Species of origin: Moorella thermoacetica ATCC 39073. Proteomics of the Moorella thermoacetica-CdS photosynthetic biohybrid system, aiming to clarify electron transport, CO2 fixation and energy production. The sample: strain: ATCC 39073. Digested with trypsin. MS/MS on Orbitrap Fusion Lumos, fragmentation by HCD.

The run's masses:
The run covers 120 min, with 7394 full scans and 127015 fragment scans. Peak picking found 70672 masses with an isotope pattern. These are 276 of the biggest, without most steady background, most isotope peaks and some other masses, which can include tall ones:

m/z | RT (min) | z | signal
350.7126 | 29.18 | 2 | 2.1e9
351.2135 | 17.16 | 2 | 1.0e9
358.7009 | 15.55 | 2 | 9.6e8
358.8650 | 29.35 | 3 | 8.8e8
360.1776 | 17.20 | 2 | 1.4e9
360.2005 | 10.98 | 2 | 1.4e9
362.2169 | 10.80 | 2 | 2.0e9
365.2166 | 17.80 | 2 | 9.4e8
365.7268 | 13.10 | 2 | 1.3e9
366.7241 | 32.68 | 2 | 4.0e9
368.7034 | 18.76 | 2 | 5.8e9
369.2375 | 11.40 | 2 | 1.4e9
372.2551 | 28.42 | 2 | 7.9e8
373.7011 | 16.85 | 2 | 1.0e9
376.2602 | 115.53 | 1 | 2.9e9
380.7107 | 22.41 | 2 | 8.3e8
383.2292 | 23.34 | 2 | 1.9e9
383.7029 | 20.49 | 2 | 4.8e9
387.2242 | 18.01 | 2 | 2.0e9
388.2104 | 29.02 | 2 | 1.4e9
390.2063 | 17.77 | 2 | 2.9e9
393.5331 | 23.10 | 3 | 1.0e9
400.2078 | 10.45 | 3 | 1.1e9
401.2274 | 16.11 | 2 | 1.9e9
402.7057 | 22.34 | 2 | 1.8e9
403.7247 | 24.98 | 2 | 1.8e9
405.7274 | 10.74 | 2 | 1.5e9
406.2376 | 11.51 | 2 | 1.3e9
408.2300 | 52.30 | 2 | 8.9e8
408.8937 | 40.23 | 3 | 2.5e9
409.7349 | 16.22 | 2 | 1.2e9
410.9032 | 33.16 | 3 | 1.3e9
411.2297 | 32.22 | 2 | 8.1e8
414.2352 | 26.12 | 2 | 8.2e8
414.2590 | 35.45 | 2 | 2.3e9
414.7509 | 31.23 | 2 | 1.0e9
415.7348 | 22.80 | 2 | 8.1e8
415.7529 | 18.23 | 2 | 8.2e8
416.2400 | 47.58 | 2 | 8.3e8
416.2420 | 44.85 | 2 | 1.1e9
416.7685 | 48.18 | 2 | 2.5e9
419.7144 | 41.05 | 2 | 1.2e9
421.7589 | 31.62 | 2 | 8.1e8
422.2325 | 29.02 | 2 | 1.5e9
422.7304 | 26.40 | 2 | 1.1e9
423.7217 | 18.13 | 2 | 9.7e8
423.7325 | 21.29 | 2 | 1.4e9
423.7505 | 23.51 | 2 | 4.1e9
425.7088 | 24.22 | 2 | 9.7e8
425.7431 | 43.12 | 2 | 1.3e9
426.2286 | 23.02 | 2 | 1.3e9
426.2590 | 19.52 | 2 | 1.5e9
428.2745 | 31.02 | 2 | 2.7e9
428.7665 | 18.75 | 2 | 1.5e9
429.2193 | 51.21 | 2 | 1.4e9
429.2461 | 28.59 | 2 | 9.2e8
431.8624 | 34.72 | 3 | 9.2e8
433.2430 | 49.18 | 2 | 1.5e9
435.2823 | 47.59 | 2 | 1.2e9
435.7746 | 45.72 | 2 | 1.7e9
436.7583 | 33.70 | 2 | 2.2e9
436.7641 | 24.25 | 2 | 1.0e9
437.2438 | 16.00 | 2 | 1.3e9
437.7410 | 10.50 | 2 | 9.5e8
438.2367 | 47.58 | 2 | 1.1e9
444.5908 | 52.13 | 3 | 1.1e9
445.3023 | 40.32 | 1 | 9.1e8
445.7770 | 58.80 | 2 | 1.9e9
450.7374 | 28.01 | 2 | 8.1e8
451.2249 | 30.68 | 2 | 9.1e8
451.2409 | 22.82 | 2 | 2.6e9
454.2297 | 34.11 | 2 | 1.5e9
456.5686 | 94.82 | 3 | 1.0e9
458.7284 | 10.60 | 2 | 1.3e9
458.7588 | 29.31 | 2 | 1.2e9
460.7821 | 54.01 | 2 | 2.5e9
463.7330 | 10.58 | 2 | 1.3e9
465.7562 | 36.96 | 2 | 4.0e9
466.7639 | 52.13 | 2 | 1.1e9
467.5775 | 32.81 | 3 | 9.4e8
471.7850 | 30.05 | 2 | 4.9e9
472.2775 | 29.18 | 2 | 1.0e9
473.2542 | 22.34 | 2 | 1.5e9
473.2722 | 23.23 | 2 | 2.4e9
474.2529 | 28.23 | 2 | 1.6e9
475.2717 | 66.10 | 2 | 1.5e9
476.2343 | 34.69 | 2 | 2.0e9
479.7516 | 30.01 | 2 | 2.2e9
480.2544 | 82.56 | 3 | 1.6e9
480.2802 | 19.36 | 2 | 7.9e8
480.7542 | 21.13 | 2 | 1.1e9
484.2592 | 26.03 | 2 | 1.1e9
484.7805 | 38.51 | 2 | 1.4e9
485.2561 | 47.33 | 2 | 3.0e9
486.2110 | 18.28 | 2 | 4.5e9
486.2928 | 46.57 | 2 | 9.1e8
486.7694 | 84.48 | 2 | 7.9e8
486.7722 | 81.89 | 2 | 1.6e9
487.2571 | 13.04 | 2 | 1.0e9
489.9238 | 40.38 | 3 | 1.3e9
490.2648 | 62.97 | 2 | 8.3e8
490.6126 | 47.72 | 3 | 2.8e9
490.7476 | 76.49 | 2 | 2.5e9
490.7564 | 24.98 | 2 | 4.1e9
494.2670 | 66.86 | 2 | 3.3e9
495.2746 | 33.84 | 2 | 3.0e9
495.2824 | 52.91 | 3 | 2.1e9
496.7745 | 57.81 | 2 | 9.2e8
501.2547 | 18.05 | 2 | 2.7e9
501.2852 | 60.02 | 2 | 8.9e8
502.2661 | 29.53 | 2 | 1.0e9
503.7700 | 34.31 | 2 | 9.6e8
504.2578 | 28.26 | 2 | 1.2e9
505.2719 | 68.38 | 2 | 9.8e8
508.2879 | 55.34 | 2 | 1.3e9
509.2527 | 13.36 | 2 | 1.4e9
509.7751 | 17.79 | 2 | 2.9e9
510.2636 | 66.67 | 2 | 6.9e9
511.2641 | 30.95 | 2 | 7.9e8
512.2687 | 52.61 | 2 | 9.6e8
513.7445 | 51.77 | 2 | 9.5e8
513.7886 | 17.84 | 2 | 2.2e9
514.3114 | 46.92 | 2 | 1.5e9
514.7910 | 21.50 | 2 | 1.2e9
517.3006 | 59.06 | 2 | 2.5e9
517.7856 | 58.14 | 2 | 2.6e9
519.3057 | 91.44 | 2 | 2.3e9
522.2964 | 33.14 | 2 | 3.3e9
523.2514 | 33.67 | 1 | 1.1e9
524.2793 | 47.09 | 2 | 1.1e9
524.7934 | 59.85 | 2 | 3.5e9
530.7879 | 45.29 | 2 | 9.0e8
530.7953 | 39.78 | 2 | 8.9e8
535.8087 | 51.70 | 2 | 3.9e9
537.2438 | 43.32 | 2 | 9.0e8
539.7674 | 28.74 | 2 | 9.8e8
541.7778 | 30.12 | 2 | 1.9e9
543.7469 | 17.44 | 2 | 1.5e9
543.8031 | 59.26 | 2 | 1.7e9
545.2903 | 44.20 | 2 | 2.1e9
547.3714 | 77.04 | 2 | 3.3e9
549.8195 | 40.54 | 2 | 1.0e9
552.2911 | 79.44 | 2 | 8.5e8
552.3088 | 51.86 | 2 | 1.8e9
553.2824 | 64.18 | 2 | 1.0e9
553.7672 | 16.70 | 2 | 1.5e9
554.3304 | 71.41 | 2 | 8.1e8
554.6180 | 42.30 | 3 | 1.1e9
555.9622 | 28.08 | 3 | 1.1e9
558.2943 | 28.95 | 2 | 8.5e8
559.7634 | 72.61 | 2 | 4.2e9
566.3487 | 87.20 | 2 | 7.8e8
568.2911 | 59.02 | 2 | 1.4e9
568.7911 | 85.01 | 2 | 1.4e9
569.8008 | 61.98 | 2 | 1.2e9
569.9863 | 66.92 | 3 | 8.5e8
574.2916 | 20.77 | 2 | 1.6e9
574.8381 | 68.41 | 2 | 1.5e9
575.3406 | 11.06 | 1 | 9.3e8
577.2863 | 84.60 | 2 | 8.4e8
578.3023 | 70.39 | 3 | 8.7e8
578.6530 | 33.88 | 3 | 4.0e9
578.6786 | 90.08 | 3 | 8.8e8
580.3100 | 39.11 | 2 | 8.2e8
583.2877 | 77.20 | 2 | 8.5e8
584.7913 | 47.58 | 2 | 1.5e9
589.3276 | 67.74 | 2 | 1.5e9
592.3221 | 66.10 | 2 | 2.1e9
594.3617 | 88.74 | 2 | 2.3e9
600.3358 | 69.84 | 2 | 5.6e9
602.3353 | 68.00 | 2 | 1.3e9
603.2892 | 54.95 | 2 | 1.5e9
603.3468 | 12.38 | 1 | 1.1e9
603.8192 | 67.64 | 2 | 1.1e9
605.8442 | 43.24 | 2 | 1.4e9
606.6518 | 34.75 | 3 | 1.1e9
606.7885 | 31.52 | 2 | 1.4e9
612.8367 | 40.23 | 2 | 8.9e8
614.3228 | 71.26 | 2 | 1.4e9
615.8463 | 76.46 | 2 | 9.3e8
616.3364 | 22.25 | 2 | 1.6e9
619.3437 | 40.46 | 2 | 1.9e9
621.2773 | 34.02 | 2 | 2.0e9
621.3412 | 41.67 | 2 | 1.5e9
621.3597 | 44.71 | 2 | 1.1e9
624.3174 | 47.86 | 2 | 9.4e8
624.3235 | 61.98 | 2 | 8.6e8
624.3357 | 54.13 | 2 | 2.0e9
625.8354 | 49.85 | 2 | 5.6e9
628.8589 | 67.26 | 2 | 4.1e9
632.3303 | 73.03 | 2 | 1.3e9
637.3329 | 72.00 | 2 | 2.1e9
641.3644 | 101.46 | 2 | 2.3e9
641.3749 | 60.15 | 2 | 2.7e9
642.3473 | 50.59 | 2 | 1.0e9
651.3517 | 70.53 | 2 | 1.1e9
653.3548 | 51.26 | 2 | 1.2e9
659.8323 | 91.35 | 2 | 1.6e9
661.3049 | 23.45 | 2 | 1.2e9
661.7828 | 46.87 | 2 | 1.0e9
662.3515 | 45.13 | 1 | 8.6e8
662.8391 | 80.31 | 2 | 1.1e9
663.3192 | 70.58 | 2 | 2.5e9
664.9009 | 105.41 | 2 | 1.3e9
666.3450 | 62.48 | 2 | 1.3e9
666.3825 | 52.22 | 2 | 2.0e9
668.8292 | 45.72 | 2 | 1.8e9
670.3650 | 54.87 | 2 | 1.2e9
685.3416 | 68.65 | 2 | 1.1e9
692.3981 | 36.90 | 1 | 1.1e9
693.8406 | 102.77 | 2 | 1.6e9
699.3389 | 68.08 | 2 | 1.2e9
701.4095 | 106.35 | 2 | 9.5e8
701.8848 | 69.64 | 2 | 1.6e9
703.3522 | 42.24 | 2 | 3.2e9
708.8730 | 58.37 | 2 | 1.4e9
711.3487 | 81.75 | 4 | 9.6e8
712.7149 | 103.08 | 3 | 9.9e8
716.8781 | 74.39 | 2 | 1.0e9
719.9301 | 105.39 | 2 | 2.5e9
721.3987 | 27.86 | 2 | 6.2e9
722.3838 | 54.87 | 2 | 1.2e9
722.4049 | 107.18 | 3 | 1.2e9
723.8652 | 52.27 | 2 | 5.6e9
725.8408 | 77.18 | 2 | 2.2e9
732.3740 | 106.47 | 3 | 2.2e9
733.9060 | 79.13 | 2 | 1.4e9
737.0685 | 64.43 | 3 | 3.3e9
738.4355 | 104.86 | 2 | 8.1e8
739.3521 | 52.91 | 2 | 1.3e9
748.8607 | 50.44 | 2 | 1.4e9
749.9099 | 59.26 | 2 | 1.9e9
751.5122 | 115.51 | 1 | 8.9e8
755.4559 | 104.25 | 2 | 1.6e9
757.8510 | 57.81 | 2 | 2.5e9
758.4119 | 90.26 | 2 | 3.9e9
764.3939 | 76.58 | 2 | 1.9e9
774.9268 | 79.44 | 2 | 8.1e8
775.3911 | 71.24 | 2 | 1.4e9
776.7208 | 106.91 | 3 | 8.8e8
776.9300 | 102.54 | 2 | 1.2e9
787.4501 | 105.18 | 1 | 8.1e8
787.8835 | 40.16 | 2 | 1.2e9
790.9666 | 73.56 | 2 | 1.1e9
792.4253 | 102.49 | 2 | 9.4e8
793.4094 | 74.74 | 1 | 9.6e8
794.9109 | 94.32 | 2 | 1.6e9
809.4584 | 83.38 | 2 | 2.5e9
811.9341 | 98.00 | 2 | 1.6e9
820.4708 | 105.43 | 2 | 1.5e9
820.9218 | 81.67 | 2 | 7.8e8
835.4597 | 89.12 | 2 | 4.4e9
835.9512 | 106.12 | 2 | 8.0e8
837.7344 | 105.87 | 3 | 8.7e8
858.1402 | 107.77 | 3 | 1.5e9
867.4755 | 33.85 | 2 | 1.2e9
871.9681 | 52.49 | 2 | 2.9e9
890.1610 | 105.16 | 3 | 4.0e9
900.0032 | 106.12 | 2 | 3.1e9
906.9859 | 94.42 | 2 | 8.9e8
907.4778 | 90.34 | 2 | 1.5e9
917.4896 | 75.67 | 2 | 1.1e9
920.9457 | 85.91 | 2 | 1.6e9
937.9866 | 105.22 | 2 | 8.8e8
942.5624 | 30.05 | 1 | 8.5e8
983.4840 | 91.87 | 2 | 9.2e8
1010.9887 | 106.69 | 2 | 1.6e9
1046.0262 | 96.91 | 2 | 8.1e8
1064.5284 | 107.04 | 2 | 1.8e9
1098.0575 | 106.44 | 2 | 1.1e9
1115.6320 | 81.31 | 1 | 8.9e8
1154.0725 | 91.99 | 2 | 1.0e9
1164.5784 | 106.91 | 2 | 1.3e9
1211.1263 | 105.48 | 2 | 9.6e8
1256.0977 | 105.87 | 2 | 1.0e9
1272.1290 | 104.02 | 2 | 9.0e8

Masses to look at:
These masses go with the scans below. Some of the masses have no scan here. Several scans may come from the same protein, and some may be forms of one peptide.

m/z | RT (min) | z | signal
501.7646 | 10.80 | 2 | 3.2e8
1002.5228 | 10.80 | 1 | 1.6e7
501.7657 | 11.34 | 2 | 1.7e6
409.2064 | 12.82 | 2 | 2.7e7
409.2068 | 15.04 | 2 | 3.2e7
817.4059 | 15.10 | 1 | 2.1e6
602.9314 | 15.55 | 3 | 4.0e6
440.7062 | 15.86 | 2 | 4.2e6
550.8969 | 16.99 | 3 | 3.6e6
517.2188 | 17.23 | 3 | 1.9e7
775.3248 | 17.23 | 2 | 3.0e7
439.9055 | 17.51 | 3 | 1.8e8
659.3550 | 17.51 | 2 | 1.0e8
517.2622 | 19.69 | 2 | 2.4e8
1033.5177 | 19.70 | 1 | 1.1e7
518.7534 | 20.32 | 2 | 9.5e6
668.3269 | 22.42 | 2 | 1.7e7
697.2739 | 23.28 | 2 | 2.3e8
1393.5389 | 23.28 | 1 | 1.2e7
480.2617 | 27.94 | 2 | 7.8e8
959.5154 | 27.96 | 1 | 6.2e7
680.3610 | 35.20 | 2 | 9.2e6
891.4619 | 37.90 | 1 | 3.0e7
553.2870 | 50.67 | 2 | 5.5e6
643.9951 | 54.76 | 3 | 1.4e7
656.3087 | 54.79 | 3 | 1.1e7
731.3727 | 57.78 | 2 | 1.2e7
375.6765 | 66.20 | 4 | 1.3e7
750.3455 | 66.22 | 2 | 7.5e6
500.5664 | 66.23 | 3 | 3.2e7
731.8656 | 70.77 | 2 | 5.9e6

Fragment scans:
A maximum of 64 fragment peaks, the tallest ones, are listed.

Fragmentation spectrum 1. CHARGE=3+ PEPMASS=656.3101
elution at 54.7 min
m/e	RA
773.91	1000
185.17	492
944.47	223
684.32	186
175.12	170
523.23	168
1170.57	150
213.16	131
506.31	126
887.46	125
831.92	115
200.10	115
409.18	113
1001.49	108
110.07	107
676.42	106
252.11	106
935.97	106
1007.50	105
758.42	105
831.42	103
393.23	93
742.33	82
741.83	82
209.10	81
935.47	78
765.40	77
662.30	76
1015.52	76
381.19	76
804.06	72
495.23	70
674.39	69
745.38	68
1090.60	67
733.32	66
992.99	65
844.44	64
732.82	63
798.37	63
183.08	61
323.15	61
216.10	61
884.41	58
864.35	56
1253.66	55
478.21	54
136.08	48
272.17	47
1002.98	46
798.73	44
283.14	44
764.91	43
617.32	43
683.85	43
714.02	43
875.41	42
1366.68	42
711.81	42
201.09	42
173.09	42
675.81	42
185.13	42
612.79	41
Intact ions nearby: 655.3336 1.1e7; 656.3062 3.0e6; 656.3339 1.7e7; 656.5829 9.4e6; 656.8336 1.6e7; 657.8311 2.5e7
Best hit: AQTALDGVQAQGDELTGVR and a calcium ion in place of two protons (+37.947 Da), position not fixed by the fragments [low]
Peak annotations: 175.12 is y1 | 674.39 is y6 | 741.83 is y14^2 | 798.37 is y15^2 | 884.41 is y17^2 | 200.10 is b2 | 732.82 is y14-H2O^2 | 733.32 is y14-NH3^2 | 875.41 is y17-H2O^2 | 183.08 is b2-NH3 | 283.14 is b3-H2O | 742.33 is y14^2 isotope

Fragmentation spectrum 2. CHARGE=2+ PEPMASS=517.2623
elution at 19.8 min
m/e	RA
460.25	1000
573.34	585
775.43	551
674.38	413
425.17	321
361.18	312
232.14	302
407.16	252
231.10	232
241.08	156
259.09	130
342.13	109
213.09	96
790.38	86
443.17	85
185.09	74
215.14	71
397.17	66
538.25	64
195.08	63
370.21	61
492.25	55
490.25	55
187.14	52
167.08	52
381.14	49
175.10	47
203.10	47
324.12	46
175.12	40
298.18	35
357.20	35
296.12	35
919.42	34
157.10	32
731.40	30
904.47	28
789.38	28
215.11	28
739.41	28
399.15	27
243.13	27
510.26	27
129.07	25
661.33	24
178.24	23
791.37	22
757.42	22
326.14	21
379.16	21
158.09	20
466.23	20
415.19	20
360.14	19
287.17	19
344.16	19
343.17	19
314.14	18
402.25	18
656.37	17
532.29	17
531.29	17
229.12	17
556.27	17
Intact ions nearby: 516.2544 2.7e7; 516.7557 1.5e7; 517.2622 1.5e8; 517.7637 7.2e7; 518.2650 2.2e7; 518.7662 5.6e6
Best hit: EETTIVEGR [very high]
Peak annotations: 175.12 is y1 | 232.14 is y2 | 361.18 is y3 | 460.25 is y4 | 573.34 is y5 | 287.17 is y5^2 | 674.38 is y6 | 775.43 is y7 | 904.47 is y8 | 259.09 is b2 | 360.14 is b3 | 158.09 is y1-NH3 | 215.11 is y2-NH3 | 343.17 is y3-H2O | 344.16 is y3-NH3 | 656.37 is y6-H2O | 757.42 is y7-H2O | 241.08 is b2-H2O | 342.13 is b3-H2O | 556.27 is b5-H2O | 231.10 is a2 | 185.09 is internal-TT-H2O | 187.14 is internal-TI-CO | 203.10 is internal-TT | 215.14 is internal-TI | 229.12 is internal-VE

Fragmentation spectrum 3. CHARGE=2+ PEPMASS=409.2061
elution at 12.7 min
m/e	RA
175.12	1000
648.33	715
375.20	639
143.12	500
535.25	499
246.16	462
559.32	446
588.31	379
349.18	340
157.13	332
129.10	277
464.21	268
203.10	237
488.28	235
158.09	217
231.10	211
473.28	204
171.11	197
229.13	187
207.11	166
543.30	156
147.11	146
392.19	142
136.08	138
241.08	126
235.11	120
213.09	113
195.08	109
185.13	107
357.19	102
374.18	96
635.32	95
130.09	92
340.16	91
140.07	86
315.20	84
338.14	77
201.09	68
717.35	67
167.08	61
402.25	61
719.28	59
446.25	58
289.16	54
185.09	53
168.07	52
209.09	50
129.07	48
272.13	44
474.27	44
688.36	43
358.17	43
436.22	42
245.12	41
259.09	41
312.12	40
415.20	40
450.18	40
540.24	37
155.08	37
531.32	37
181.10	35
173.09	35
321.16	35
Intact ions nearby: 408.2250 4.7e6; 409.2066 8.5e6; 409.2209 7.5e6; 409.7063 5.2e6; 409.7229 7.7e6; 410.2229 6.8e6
Best hit: EEAIEAR [very high]
Peak annotations: 175.12 is y1 | 246.16 is y2 | 375.20 is y3 | 488.28 is y4 | 559.32 is y5 | 688.36 is y6 | 259.09 is b2 | 158.09 is y1-NH3 | 229.13 is y2-NH3 | 357.19 is y3-H2O | 358.17 is y3-NH3 | 241.08 is b2-H2O | 312.12 is b3-H2O | 231.10 is a2
Probable co-eluting peptide: TEDALNR, 2+, precursor 409.70. Ions: 289.16 is y2 | 402.25 is y3 | 473.28 is y4 | 588.31 is y5 | 717.35 is y6

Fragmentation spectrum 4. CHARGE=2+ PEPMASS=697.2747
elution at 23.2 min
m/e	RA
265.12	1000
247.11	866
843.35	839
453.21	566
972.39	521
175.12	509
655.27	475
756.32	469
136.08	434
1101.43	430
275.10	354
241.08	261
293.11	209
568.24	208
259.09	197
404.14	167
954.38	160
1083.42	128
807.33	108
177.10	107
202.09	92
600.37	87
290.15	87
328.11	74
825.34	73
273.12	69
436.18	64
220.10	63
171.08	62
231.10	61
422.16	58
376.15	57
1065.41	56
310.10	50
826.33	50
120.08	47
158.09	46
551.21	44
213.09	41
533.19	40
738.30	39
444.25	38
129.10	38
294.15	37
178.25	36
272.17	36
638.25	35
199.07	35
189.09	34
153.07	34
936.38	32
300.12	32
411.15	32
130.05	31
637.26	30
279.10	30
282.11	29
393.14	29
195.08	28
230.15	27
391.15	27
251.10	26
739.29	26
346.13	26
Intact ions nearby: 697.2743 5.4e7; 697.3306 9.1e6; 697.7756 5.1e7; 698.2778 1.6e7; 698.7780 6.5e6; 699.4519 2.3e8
Best hit: EYEESTSDYDR [very high]
Peak annotations: 175.12 is y1 | 290.15 is y2 | 453.21 is y3 | 568.24 is y4 | 655.27 is y5 | 756.32 is y6 | 843.35 is y7 | 972.39 is y8 | 1101.43 is y9 | 293.11 is b2 | 422.16 is b3 | 158.09 is y1-NH3 | 273.12 is y2-NH3 | 436.18 is y3-NH3 | 637.26 is y5-H2O | 638.25 is y5-NH3 | 738.30 is y6-H2O | 739.29 is y6-NH3 | 825.34 is y7-H2O | 954.38 is y8-H2O | 1083.42 is y9-H2O | 275.10 is b2-H2O | 404.14 is b3-H2O | 533.19 is b4-H2O | 265.12 is a2 | 171.08 is internal-ST-H2O | 189.09 is internal-ST | 231.10 is internal-EE-CO | 241.08 is internal-EE-H2O | 251.10 is internal-DY-CO | 259.09 is internal-EE | 279.10 is internal-DY | 328.11 is internal-EES-H2O | 346.13 is internal-EES | 391.15 is internal-STSD | 136.08 is imm Y

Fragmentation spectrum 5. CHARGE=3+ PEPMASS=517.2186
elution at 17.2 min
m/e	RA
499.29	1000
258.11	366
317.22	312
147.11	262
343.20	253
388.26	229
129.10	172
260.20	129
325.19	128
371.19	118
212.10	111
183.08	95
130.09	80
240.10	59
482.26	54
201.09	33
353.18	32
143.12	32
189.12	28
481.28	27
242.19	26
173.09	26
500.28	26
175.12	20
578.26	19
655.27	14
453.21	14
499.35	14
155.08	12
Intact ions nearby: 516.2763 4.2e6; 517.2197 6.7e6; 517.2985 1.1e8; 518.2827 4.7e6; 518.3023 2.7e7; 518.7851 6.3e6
Compared with scan 4, this peptide measures about 156.10 Da heavier. Shared peaks include scan 4's y1, y3 and y5. Moved by the same mass: scan 4's b3 to 578.26 (b4 here).
Best hit: REYEESTSDYDR [high]
Peak annotations: 175.12 is y1 | 453.21 is y3 | 655.27 is y5 | 578.26 is b4

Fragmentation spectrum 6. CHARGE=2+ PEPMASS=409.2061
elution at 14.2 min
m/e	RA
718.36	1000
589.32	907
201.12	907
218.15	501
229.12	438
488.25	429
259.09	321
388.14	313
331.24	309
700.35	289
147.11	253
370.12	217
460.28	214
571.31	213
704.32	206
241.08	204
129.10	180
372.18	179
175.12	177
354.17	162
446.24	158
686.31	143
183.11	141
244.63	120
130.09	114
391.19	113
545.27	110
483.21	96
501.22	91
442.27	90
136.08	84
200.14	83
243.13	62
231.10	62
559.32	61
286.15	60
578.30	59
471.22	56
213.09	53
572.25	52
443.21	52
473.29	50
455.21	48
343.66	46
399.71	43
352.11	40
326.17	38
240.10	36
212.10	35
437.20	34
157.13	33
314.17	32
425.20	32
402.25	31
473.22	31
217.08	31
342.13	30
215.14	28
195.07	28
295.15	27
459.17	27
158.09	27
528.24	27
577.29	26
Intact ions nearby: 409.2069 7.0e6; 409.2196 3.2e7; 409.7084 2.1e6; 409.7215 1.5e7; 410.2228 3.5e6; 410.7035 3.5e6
Best hit: LDTPSER [high]
Peak annotations: 175.12 is y1 | 391.19 is y3 | 488.25 is y4 | 244.63 is y4^2 | 295.15 is y5^2 | 704.32 is y6 | 229.12 is b2 | 158.09 is y1-NH3 | 471.22 is y4-NH3 | 686.31 is y6-H2O | 343.66 is y6-H2O^2 | 201.12 is a2

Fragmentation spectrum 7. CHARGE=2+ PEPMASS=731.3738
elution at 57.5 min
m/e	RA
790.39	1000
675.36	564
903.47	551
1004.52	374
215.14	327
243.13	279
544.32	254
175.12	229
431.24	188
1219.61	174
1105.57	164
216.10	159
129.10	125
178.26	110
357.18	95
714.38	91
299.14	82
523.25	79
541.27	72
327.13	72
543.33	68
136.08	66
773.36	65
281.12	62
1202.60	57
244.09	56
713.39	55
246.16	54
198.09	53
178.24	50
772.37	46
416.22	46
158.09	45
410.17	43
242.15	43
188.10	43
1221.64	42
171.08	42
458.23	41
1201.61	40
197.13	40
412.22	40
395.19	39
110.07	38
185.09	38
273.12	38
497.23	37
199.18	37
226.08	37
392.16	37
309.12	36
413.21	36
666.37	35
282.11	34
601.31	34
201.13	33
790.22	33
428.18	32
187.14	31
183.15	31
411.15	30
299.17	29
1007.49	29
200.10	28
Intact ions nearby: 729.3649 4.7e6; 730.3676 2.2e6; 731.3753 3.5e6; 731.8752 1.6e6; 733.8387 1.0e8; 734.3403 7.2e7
Best hit: LENTTLDMLGQAR [very high]
Peak annotations: 175.12 is y1 | 246.16 is y2 | 431.24 is y4 | 544.32 is y5 | 675.36 is y6 | 790.39 is y7 | 903.47 is y8 | 1004.52 is y9 | 1105.57 is y10 | 1219.61 is y11 | 243.13 is b2 | 357.18 is b3 | 458.23 is b4 | 158.09 is y1-NH3 | 773.36 is y7-NH3 | 1201.61 is y11-H2O | 601.31 is y11-H2O^2 | 541.27 is b5-H2O | 215.14 is a2 | 188.10 is internal-NT-CO | 198.09 is internal-NT-H2O | 200.10 is internal-QA | 216.10 is internal-NT | 226.08 is internal-EN-H2O | 244.09 is internal-EN

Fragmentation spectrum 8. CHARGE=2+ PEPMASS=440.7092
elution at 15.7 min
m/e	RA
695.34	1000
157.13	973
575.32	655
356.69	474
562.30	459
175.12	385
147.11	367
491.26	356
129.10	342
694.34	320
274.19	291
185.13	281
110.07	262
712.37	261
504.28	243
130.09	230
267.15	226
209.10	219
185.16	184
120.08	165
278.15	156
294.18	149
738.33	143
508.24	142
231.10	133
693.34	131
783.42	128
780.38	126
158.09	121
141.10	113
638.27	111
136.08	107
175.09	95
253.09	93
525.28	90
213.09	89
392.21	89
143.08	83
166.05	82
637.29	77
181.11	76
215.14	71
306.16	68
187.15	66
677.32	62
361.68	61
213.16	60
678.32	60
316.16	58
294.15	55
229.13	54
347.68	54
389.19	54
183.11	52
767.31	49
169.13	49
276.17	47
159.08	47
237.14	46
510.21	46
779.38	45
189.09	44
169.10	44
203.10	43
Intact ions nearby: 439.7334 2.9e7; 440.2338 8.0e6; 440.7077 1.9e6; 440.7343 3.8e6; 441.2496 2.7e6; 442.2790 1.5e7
Best hit: AATETEMK [high]
Peak annotations: 147.11 is y1 | 278.15 is y2 | 508.24 is y4 | 637.29 is y5 | 738.33 is y6 | 143.08 is b2 | 129.10 is y1-H2O | 130.09 is y1-NH3 | 389.19 is y3-H2O

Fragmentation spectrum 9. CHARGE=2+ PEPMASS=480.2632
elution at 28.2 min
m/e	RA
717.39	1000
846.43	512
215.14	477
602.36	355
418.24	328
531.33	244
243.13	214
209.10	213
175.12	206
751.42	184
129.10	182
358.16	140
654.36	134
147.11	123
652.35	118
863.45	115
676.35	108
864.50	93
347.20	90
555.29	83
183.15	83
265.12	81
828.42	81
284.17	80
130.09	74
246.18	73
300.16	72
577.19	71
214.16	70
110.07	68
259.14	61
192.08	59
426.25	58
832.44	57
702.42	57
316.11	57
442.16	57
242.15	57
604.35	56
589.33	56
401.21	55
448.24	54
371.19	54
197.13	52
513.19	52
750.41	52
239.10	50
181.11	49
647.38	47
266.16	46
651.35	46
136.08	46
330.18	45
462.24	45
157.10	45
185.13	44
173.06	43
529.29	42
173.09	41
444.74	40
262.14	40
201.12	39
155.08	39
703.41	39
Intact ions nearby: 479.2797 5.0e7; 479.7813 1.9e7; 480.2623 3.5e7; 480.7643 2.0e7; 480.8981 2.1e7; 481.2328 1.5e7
Best hit: IEDALAATR [very high]
Peak annotations: 175.12 is y1 | 347.20 is y3 | 418.24 is y4 | 531.33 is y5 | 602.36 is y6 | 717.39 is y7 | 846.43 is y8 | 243.13 is b2 | 358.16 is b3 | 259.14 is y2-NH3 | 330.18 is y3-NH3 | 401.21 is y4-NH3 | 828.42 is y8-H2O | 215.14 is a2 | 155.08 is internal-AT-H2O | 173.09 is internal-AT | 185.13 is internal-AL | 300.16 is internal-DAL | 316.11 is internal-EDA | 371.19 is internal-DALA

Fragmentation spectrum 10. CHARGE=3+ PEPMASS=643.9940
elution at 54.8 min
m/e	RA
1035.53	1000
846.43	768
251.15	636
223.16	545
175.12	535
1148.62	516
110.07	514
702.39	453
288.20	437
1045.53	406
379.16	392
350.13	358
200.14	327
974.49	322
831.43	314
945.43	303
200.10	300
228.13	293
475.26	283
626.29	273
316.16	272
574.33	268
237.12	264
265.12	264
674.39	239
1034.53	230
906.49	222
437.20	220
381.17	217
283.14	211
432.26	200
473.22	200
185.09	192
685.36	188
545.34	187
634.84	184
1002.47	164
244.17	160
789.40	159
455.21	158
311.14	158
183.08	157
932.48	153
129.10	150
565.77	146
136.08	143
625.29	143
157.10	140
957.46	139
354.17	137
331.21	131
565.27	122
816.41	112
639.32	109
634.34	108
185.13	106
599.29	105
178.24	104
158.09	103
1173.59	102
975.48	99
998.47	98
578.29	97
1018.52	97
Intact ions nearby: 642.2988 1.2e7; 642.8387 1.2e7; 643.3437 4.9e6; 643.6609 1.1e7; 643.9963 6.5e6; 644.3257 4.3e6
Best hit: AQTALDGVQAQGDELTGVR at M+1 [very high]
Peak annotations: 175.12 is y1 | 331.21 is y3 | 432.26 is y4 | 545.34 is y5 | 674.39 is y6 | 789.40 is y7 | 846.43 is y8 | 974.49 is y9 | 1045.53 is y10 | 1173.59 is y11 | 200.10 is b2 | 158.09 is y1-NH3 | 957.46 is y9-NH3 | 578.29 is y11-H2O^2 | 183.08 is b2-NH3 | 283.14 is b3-H2O

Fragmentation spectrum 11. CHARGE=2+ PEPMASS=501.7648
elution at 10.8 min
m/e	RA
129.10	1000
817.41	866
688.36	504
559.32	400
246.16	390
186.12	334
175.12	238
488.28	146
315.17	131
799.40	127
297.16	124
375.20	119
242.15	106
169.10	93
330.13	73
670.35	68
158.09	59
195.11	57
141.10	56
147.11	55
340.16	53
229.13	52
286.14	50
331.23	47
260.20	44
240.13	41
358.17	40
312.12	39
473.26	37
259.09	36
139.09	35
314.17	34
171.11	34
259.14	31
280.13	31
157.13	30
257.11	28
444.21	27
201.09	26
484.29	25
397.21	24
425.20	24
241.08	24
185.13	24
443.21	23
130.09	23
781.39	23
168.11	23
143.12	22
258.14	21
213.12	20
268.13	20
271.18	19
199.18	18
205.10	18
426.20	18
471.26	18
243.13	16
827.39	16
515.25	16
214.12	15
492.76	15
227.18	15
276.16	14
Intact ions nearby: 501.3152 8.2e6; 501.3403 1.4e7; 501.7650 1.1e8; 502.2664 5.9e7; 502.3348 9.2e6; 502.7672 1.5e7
Against scan 3, this peptide measures about 185.12 Da heavier. Recurring here: scan 3's y1, y2, y3, y4, y5 and y6. Moved by the same mass: scan 3's b2 to 444.21 (b4 here).
Best hit: GKEEAIEAR [very high]
Peak annotations: 175.12 is y1 | 246.16 is y2 | 375.20 is y3 | 488.28 is y4 | 559.32 is y5 | 688.36 is y6 | 817.41 is y7 | 473.26 is y8^2 | 186.12 is b2 | 315.17 is b3 | 444.21 is b4 | 515.25 is b5 | 158.09 is y1-NH3 | 229.13 is y2-NH3 | 358.17 is y3-NH3 | 471.26 is y4-NH3 | 670.35 is y6-H2O | 799.40 is y7-H2O | 168.11 is b2-H2O | 169.10 is b2-NH3 | 297.16 is b3-H2O | 426.20 is b4-H2O | 492.76 is precursor-H2O^2 | 157.13 is internal-AI-CO | 185.13 is internal-AI | 201.09 is internal-EA | 240.13 is internal-KE-H2O | 241.08 is internal-EE-H2O | 258.14 is internal-KE | 259.09 is internal-EE | 312.12 is internal-EEA-H2O | 314.17 is internal-EAI | 330.13 is internal-EEA | 443.21 is internal-EEAI

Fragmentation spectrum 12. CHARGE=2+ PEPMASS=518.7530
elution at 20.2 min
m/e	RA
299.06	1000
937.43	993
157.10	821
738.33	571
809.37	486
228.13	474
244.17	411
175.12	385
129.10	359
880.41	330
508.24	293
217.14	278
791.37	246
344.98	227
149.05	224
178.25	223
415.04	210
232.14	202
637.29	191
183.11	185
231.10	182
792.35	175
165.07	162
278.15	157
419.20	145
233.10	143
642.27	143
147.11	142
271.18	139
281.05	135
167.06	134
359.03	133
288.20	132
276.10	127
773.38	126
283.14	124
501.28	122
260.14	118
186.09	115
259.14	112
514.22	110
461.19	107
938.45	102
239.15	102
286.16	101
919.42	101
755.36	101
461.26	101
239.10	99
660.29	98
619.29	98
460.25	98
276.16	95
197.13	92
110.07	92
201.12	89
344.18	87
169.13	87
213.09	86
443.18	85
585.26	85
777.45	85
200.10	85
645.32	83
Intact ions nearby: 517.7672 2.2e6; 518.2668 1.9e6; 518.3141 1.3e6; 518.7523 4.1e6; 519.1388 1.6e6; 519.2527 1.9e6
Against scan 8, the neutral mass is about 156.09 Da heavier. The peaks in common include scan 8's y1, y2, y4, y5 and y6.
Best hit: VGAATETEMK [very high]
Peak annotations: 147.11 is y1 | 278.15 is y2 | 508.24 is y4 | 637.29 is y5 | 738.33 is y6 | 809.37 is y7 | 880.41 is y8 | 937.43 is y9 | 157.10 is b2 | 228.13 is b3 | 260.14 is y2-H2O | 791.37 is y7-H2O | 919.42 is y9-H2O | 129.10 is a2 | 200.10 is internal-GAA | 213.09 is internal-TE-H2O | 231.10 is internal-TE | 461.19 is internal-TETE

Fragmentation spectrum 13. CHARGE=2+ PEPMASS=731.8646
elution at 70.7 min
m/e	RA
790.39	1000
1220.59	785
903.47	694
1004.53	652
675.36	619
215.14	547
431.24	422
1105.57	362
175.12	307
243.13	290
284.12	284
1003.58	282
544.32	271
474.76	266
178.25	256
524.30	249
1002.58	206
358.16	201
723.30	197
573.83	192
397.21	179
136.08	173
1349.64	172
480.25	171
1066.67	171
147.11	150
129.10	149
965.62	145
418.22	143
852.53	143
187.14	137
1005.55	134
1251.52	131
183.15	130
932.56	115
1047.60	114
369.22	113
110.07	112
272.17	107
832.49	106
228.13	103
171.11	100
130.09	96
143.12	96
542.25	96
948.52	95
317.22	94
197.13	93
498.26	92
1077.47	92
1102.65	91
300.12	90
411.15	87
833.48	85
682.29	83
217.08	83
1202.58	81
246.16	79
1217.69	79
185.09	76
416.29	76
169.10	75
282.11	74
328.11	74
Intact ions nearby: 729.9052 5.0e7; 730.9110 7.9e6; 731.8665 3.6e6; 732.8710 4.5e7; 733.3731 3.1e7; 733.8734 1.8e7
Compared with scan 7, this peptide measures about 0.98 Da heavier. Shared peaks include scan 7's y2, y4, y5, y6, y7, y8, y9 and y10. Moved by the same mass: that scan's b3 to 358.16, y11 to 1220.59.
Best hit: LEN(+0.98)TTLDMLGQAR [very high]
Peak annotations: 175.12 is y1 | 246.16 is y2 | 431.24 is y4 | 544.32 is y5 | 675.36 is y6 | 790.39 is y7 | 903.47 is y8 | 1004.53 is y9 | 1105.57 is y10 | 1220.59 is y11 | 1349.64 is y12 | 243.13 is b2 | 358.16 is b3 | 1202.58 is y11-H2O | 542.25 is b5-H2O | 215.14 is a2 | 143.12 is internal-LG-CO | 171.11 is internal-LG | 217.08 is internal-N(+0.98)T

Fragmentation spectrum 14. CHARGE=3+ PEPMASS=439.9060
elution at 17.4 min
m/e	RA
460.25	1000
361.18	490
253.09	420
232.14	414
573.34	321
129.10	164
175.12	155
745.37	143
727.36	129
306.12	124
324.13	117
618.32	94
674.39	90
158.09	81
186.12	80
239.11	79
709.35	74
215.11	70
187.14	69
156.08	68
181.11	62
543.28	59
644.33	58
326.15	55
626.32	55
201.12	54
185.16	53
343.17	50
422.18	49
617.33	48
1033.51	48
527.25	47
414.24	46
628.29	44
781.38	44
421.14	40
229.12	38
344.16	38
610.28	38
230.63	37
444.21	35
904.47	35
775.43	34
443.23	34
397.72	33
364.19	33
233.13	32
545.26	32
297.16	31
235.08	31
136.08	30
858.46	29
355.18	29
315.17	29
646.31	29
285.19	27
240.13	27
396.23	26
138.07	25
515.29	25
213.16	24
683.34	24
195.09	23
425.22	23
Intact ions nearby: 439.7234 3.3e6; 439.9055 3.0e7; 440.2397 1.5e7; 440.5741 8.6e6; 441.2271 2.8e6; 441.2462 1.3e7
Against scan 2, this peptide measures about 284.19 Da heavier. Recurring here: that scan's y1, y2, y3, y4, y5, y6, y7 and y8. Shifted by that mass: that scan's b2 to 543.28 (b5 here), b3 to 644.33 (b6 here).
Best hit: VGKEETTIVEGR [very high]
Peak annotations: 175.12 is y1 | 232.14 is y2 | 361.18 is y3 | 460.25 is y4 | 230.63 is y4^2 | 573.34 is y5 | 674.39 is y6 | 775.43 is y7 | 904.47 is y8 | 1033.51 is y9 | 285.19 is b3 | 414.24 is b4 | 543.28 is b5 | 644.33 is b6 | 745.37 is b7 | 858.46 is b8 | 158.09 is y1-NH3 | 215.11 is y2-NH3 | 343.17 is y3-H2O | 344.16 is y3-NH3 | 396.23 is b4-H2O | 626.32 is b6-H2O | 727.36 is b7-H2O | 364.19 is b7-H2O^2 | 129.10 is a2 | 515.29 is a5 | 185.16 is internal-IV-CO | 186.12 is internal-GK | 201.12 is internal-VE-CO | 213.16 is internal-IV | 229.12 is internal-VE | 297.16 is internal-GKE-H2O | 315.17 is internal-GKE | 444.21 is internal-GKEE

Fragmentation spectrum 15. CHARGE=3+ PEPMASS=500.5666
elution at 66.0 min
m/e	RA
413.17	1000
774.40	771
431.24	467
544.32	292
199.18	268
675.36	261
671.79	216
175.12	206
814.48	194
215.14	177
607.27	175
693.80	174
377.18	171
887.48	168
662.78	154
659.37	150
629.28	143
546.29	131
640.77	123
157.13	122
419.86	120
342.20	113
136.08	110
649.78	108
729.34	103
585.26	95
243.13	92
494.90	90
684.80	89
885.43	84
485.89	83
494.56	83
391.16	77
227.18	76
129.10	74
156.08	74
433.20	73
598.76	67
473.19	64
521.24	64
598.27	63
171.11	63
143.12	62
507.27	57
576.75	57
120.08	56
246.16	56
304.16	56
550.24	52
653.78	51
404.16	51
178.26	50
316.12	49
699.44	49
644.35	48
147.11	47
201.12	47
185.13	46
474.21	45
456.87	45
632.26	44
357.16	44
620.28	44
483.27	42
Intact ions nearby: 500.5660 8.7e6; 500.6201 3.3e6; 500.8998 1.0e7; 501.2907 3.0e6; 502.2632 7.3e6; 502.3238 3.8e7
Relative to scan 7, the neutral mass is about 37.94 Da heavier. The peaks in common include scan 7's b2, y1, y2, y4, y5 and y6.
Best hit: LENTTLDMLGQAR + a calcium ion in place of two protons (+37.947 Da) (site open) [high]
Peak annotations: 175.12 is y1 | 246.16 is y2 | 431.24 is y4 | 544.32 is y5 | 675.36 is y6 | 629.28 is y11^2 | 419.86 is y11^3 | 693.80 is y12^2 | 243.13 is b2 | 620.28 is y11-H2O^2 | 684.80 is y12-H2O^2 | 215.14 is a2 | 494.56 is precursor-H2O^3 | 494.90 is precursor-NH3^3

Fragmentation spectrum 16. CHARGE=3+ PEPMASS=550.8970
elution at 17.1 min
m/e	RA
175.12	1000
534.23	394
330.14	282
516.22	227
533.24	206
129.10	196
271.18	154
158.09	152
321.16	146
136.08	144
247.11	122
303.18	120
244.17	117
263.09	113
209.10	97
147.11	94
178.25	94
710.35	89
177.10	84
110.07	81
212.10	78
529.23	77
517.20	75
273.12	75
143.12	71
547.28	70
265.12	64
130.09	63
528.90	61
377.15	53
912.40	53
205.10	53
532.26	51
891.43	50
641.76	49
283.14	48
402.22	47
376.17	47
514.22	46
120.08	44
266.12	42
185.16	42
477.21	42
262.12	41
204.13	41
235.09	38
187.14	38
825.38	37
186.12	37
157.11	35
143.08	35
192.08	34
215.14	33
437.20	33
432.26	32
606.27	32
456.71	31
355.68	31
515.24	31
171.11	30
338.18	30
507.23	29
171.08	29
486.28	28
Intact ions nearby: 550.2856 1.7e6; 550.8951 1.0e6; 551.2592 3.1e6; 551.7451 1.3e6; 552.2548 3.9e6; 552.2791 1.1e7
Relative to scan 4, the neutral mass is about 257.13 Da heavier. Moved by the same mass: that scan's y1 to 432.26 (y3 here), y2 to 547.28 (y4 here), y3 to 710.35 (y5 here), y4 to 825.38 (y6 here), y5 to 912.40 (y7 here).
Best hit: EYEESTSDYDREK [high]
Peak annotations: 147.11 is y1 | 432.26 is y3 | 547.28 is y4 | 710.35 is y5 | 355.68 is y5^2 | 825.38 is y6 | 912.40 is y7 | 456.71 is y7^2 | 507.23 is y8^2 | 129.10 is y1-H2O | 130.09 is y1-NH3 | 606.27 is y10-H2O^2 | 265.12 is a2 | 136.08 is imm Y

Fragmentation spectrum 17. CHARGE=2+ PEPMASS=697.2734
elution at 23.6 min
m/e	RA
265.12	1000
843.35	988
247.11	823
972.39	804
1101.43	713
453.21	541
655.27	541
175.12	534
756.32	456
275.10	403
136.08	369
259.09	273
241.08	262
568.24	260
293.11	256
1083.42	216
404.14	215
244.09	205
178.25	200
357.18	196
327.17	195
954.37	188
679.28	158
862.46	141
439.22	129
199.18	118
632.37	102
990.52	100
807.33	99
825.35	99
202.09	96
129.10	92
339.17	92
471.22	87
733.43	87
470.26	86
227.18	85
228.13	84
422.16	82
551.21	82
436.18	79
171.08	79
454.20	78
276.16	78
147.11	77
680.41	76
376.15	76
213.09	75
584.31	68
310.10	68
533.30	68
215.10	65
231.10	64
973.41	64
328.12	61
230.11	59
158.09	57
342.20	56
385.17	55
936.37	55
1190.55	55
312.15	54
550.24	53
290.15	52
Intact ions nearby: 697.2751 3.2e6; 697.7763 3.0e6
The same precursor as scan 4 and at about the same time. Shared peaks include that scan's y2, y3, y4, y5, y6, y7, y8 and y9.
Best hit: EYEESTSDYDR [very high]
Peak annotations: 175.12 is y1 | 290.15 is y2 | 453.21 is y3 | 568.24 is y4 | 655.27 is y5 | 756.32 is y6 | 843.35 is y7 | 972.39 is y8 | 1101.43 is y9 | 293.11 is b2 | 422.16 is b3 | 158.09 is y1-NH3 | 436.18 is y3-NH3 | 954.37 is y8-H2O | 1083.42 is y9-H2O | 275.10 is b2-H2O | 404.14 is b3-H2O | 265.12 is a2 | 231.10 is internal-EE-CO | 241.08 is internal-EE-H2O | 259.09 is internal-EE | 136.08 is imm Y

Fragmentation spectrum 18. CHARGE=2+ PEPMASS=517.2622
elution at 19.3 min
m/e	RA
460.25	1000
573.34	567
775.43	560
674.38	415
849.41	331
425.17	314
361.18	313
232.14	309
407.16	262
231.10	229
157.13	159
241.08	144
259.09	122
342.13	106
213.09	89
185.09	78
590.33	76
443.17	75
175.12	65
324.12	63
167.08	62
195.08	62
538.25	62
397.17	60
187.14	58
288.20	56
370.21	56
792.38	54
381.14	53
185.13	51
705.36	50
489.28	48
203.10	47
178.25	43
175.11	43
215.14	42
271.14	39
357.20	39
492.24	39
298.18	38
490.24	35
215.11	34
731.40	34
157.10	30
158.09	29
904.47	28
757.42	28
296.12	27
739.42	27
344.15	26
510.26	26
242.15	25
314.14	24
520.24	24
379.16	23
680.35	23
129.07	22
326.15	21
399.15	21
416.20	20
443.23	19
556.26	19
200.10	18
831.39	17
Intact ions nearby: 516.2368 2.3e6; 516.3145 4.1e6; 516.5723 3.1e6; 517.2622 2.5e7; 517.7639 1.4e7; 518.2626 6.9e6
Same precursor as scan 2 and at about the same time. The peaks in common include that scan's y1, y2, y3, y4, y5, y6, y7 and y8.
Best hit: EETTIVEGR [very high]
Peak annotations: 175.12 is y1 | 232.14 is y2 | 361.18 is y3 | 460.25 is y4 | 573.34 is y5 | 674.38 is y6 | 775.43 is y7 | 904.47 is y8 | 259.09 is b2 | 158.09 is y1-NH3 | 215.11 is y2-NH3 | 344.15 is y3-NH3 | 757.42 is y7-H2O | 241.08 is b2-H2O | 342.13 is b3-H2O | 556.26 is b5-H2O | 231.10 is a2 | 175.11 is internal-TT-CO | 185.09 is internal-TT-H2O | 187.14 is internal-TI-CO | 203.10 is internal-TT | 215.14 is internal-TI

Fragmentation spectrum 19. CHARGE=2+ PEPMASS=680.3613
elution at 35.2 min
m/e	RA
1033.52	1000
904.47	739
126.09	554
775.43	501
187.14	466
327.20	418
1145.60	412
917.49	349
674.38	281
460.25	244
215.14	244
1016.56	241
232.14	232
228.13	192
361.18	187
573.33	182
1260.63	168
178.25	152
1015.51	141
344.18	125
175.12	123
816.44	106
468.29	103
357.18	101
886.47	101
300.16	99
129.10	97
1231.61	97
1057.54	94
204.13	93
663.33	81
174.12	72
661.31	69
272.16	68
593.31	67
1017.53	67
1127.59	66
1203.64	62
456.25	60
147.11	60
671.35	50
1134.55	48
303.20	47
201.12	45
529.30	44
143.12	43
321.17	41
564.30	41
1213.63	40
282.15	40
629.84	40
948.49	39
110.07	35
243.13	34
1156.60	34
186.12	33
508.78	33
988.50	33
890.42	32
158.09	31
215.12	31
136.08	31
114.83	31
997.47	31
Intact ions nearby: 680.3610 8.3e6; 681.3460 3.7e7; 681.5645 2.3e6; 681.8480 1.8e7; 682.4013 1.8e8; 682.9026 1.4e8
Relative to scan 14, this peptide measures about 42.01 Da heavier. The peaks in common include that scan's y1, y2, y3, y4, y6, y7, y8 and y9. Moved by the same mass: that scan's b3 to 327.20, b4 to 456.25.
Best hit: VGK(+42.01)EETTIVEGR [high]
Peak annotations: 175.12 is y1 | 232.14 is y2 | 361.18 is y3 | 460.25 is y4 | 674.38 is y6 | 775.43 is y7 | 904.47 is y8 | 1033.52 is y9 | 327.20 is b3 | 456.25 is b4 | 593.31 is b11^2 | 158.09 is y1-NH3 | 215.12 is y2-NH3 | 886.47 is y8-H2O | 1015.51 is y9-H2O | 129.10 is a2 | 671.35 is precursor-H2O^2 | 187.14 is internal-TI-CO | 215.14 is internal-TI | 228.13 is internal-GK(+42.01) | 272.16 is internal-K(+42.01)E-CO | 282.15 is internal-K(+42.01)E-H2O | 300.16 is internal-K(+42.01)E | 357.18 is internal-GK(+42.01)E | 126.09 is imm K(ac)-NH3 | 143.12 is imm K(ac)

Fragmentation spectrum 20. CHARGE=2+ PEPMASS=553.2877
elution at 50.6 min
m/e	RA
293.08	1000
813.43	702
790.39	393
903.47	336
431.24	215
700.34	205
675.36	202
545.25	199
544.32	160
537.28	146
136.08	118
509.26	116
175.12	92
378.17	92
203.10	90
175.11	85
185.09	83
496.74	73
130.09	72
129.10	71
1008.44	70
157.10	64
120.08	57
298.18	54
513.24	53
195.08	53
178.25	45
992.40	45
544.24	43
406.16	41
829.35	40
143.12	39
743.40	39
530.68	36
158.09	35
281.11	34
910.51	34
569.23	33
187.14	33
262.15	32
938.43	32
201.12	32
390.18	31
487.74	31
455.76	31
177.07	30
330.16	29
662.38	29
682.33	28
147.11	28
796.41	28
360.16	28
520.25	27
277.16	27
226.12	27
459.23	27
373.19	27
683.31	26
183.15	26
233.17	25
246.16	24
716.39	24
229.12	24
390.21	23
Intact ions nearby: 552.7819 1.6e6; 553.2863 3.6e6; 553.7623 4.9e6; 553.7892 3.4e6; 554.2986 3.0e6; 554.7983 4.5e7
Compared with scan 7, this peptide measures about 356.17 Da lighter. Recurring here: that scan's y1, y2, y4, y5, y6, y7 and y8.
Best hit: TTLDMLGQAR [very high]
Peak annotations: 175.12 is y1 | 246.16 is y2 | 431.24 is y4 | 544.32 is y5 | 675.36 is y6 | 790.39 is y7 | 903.47 is y8 | 203.10 is b2 | 158.09 is y1-NH3 | 185.09 is b2-H2O | 298.18 is b3-H2O | 544.24 is b5-H2O | 175.11 is a2 | 330.16 is internal-TLD | 360.16 is internal-LDM

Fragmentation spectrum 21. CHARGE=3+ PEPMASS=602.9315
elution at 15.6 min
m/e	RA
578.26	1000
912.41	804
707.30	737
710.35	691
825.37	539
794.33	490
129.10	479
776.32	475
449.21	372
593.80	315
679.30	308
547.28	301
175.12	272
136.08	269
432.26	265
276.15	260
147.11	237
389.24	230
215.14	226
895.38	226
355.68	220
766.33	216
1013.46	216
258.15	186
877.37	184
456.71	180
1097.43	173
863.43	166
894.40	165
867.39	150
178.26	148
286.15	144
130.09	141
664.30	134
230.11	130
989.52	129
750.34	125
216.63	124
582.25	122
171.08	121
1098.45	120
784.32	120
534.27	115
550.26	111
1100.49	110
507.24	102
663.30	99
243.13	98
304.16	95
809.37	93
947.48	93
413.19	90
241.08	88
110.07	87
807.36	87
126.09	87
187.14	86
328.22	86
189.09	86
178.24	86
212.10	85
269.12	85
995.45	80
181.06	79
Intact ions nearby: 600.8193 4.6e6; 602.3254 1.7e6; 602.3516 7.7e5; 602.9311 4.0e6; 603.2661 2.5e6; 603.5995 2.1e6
Compared with scan 16, the neutral mass is about 156.10 Da heavier. Shared peaks include scan 16's y3, y4, y5, y5^2, y6, y7, y7^2 and y8^2.
Best hit: REYEESTSDYDREK [very high]
Peak annotations: 147.11 is y1 | 276.15 is y2 | 432.26 is y3 | 216.63 is y3^2 | 547.28 is y4 | 710.35 is y5 | 355.68 is y5^2 | 825.37 is y6 | 413.19 is y6^2 | 912.41 is y7 | 456.71 is y7^2 | 1013.46 is y8 | 507.24 is y8^2 | 1100.49 is y9 | 286.15 is b2 | 449.21 is b3 | 578.26 is b4 | 707.30 is b5 | 794.33 is b6 | 895.38 is b7 | 1097.43 is b9 | 129.10 is y1-H2O | 130.09 is y1-NH3 | 258.15 is y2-H2O | 807.36 is y6-H2O | 894.40 is y7-H2O | 995.45 is y8-H2O | 269.12 is b2-NH3 | 776.32 is b6-H2O | 877.37 is b7-H2O | 550.26 is a4 | 679.30 is a5 | 766.33 is a6 | 867.39 is a7 | 171.08 is internal-ST-H2O | 189.09 is internal-ST | 136.08 is imm Y

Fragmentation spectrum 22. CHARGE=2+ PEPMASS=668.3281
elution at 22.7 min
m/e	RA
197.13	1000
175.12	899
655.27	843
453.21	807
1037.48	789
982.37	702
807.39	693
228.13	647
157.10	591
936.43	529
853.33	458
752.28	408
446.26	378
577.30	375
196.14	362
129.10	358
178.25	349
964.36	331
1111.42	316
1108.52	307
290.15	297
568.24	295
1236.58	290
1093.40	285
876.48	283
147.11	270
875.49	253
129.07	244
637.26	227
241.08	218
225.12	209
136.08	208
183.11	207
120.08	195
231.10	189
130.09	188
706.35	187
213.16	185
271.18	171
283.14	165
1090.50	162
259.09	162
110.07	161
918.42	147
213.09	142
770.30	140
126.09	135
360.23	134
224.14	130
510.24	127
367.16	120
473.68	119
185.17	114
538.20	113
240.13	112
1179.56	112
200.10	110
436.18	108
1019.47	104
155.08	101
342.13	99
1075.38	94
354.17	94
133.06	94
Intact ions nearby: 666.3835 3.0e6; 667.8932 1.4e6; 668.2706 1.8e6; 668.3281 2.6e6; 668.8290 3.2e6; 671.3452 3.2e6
Compared with scan 12, the neutral mass is about 299.15 Da heavier. Recurring here: scan 12's b2, b3 and y1. Shifted by that mass: that scan's y2 to 577.30 (y4 here), y4 to 807.39 (y6 here), y5 to 936.43 (y7 here), y6 to 1037.48 (y8 here), y7 to 1108.52 (y9 here).
Best hit: VGAATETEMK(+42.01)EK [high]
Peak annotations: 147.11 is y1 | 446.26 is y3 | 577.30 is y4 | 706.35 is y5 | 807.39 is y6 | 936.43 is y7 | 1037.48 is y8 | 1108.52 is y9 | 1179.56 is y10 | 1236.58 is y11 | 157.10 is b2 | 228.13 is b3 | 130.09 is y1-NH3 | 918.42 is y7-H2O | 1019.47 is y8-H2O | 510.24 is y8-H2O^2 | 1090.50 is y9-H2O | 129.10 is a2 | 200.10 is internal-GAA | 126.09 is imm K(ac)-NH3

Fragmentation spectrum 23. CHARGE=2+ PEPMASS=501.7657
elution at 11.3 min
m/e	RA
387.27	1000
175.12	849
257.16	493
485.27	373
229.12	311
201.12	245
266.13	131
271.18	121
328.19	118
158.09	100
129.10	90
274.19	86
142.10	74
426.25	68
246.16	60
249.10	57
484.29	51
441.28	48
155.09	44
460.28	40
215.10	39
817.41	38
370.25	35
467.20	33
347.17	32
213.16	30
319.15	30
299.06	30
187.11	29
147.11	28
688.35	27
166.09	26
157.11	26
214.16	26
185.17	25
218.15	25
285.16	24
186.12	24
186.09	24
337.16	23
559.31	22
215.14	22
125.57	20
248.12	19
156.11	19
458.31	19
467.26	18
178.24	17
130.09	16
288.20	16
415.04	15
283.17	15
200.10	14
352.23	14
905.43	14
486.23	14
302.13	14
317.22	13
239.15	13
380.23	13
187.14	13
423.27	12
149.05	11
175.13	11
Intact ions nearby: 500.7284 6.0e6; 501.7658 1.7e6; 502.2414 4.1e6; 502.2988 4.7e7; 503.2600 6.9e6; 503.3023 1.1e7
Same precursor as scan 11. The peaks in common include that scan's b2, y1, y2, y5 and y7.
Best hit: GKEEAIEAR [high]
Peak annotations: 175.12 is y1 | 246.16 is y2 | 559.31 is y5 | 817.41 is y7 | 186.12 is b2 | 157.11 is y1-H2O | 158.09 is y1-NH3

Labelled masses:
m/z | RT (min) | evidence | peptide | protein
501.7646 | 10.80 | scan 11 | GKEEAIEAR | groEL2
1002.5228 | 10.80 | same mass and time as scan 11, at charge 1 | GKEEAIEAR | groEL2
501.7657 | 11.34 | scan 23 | GKEEAIEAR | groEL2
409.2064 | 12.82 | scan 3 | EEAIEAR | groEL2
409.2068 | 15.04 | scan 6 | LDTPSER | nicotinate phosphoribosyltransferase (Q2RHF3)
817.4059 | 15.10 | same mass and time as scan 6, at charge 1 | LDTPSER | nicotinate phosphoribosyltransferase (Q2RHF3)
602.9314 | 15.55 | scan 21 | REYEESTSDYDREK | groEL2
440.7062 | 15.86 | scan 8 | AATETEMK | groEL2
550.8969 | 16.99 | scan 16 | EYEESTSDYDREK | groEL2
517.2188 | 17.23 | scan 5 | REYEESTSDYDR | groEL2
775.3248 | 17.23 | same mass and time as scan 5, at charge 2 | REYEESTSDYDR | groEL2
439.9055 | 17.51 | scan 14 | VGKEETTIVEGR | groEL2
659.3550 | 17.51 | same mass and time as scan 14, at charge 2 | VGKEETTIVEGR | groEL2
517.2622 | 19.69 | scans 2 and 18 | EETTIVEGR | groEL2
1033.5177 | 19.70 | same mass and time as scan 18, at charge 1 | EETTIVEGR | groEL2
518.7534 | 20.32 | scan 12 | VGAATETEMK | groEL2
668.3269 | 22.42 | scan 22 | VGAATETEMK(+42.01)EK | groEL2
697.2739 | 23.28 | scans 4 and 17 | EYEESTSDYDR | groEL2
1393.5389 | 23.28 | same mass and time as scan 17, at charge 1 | EYEESTSDYDR | groEL2
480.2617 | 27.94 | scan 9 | IEDALAATR | groEL2
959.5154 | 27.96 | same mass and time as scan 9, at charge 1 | IEDALAATR | groEL2
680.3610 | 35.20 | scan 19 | VGK(+42.01)EETTIVEGR | groEL2
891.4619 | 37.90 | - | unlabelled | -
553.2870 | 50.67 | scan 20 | TTLDMLGQAR | groEL2
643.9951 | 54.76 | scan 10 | AQTALDGVQAQGDELTGVR at M+1 | groEL2
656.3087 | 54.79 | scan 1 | AQTALDGVQAQGDELTGVR with a calcium ion in place of two protons (+37.947 Da) (unlocalised) (only a guess) | groEL2, if the peptide is right
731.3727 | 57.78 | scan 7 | LENTTLDMLGQAR | groEL2
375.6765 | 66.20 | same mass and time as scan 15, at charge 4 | LENTTLDMLGQAR plus a calcium ion in place of two protons (+37.947 Da), site not determined | groEL2
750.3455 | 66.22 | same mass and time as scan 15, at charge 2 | LENTTLDMLGQAR plus a calcium ion in place of two protons (+37.947 Da), site not determined | groEL2
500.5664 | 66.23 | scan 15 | LENTTLDMLGQAR with a calcium ion in place of two protons (+37.947 Da); the site is not settled | groEL2
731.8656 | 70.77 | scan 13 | LEN(+0.98)TTLDMLGQAR | groEL2

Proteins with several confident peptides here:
- Scans 2, 3, 4, 5, 7, 8, 9, 10, 11, 12, 13, 14, 15, 16, 17, 18, 19, 20, 21, 22 and 23: 15 peptides of Chaperonin GroEL 2 (groEL2, Q2RGL8). These scans cover residues 307-319, 323-343, 349-362, 379-390, 394-402 and 420-438 of its 536 residues. Scan 1 may belong here too.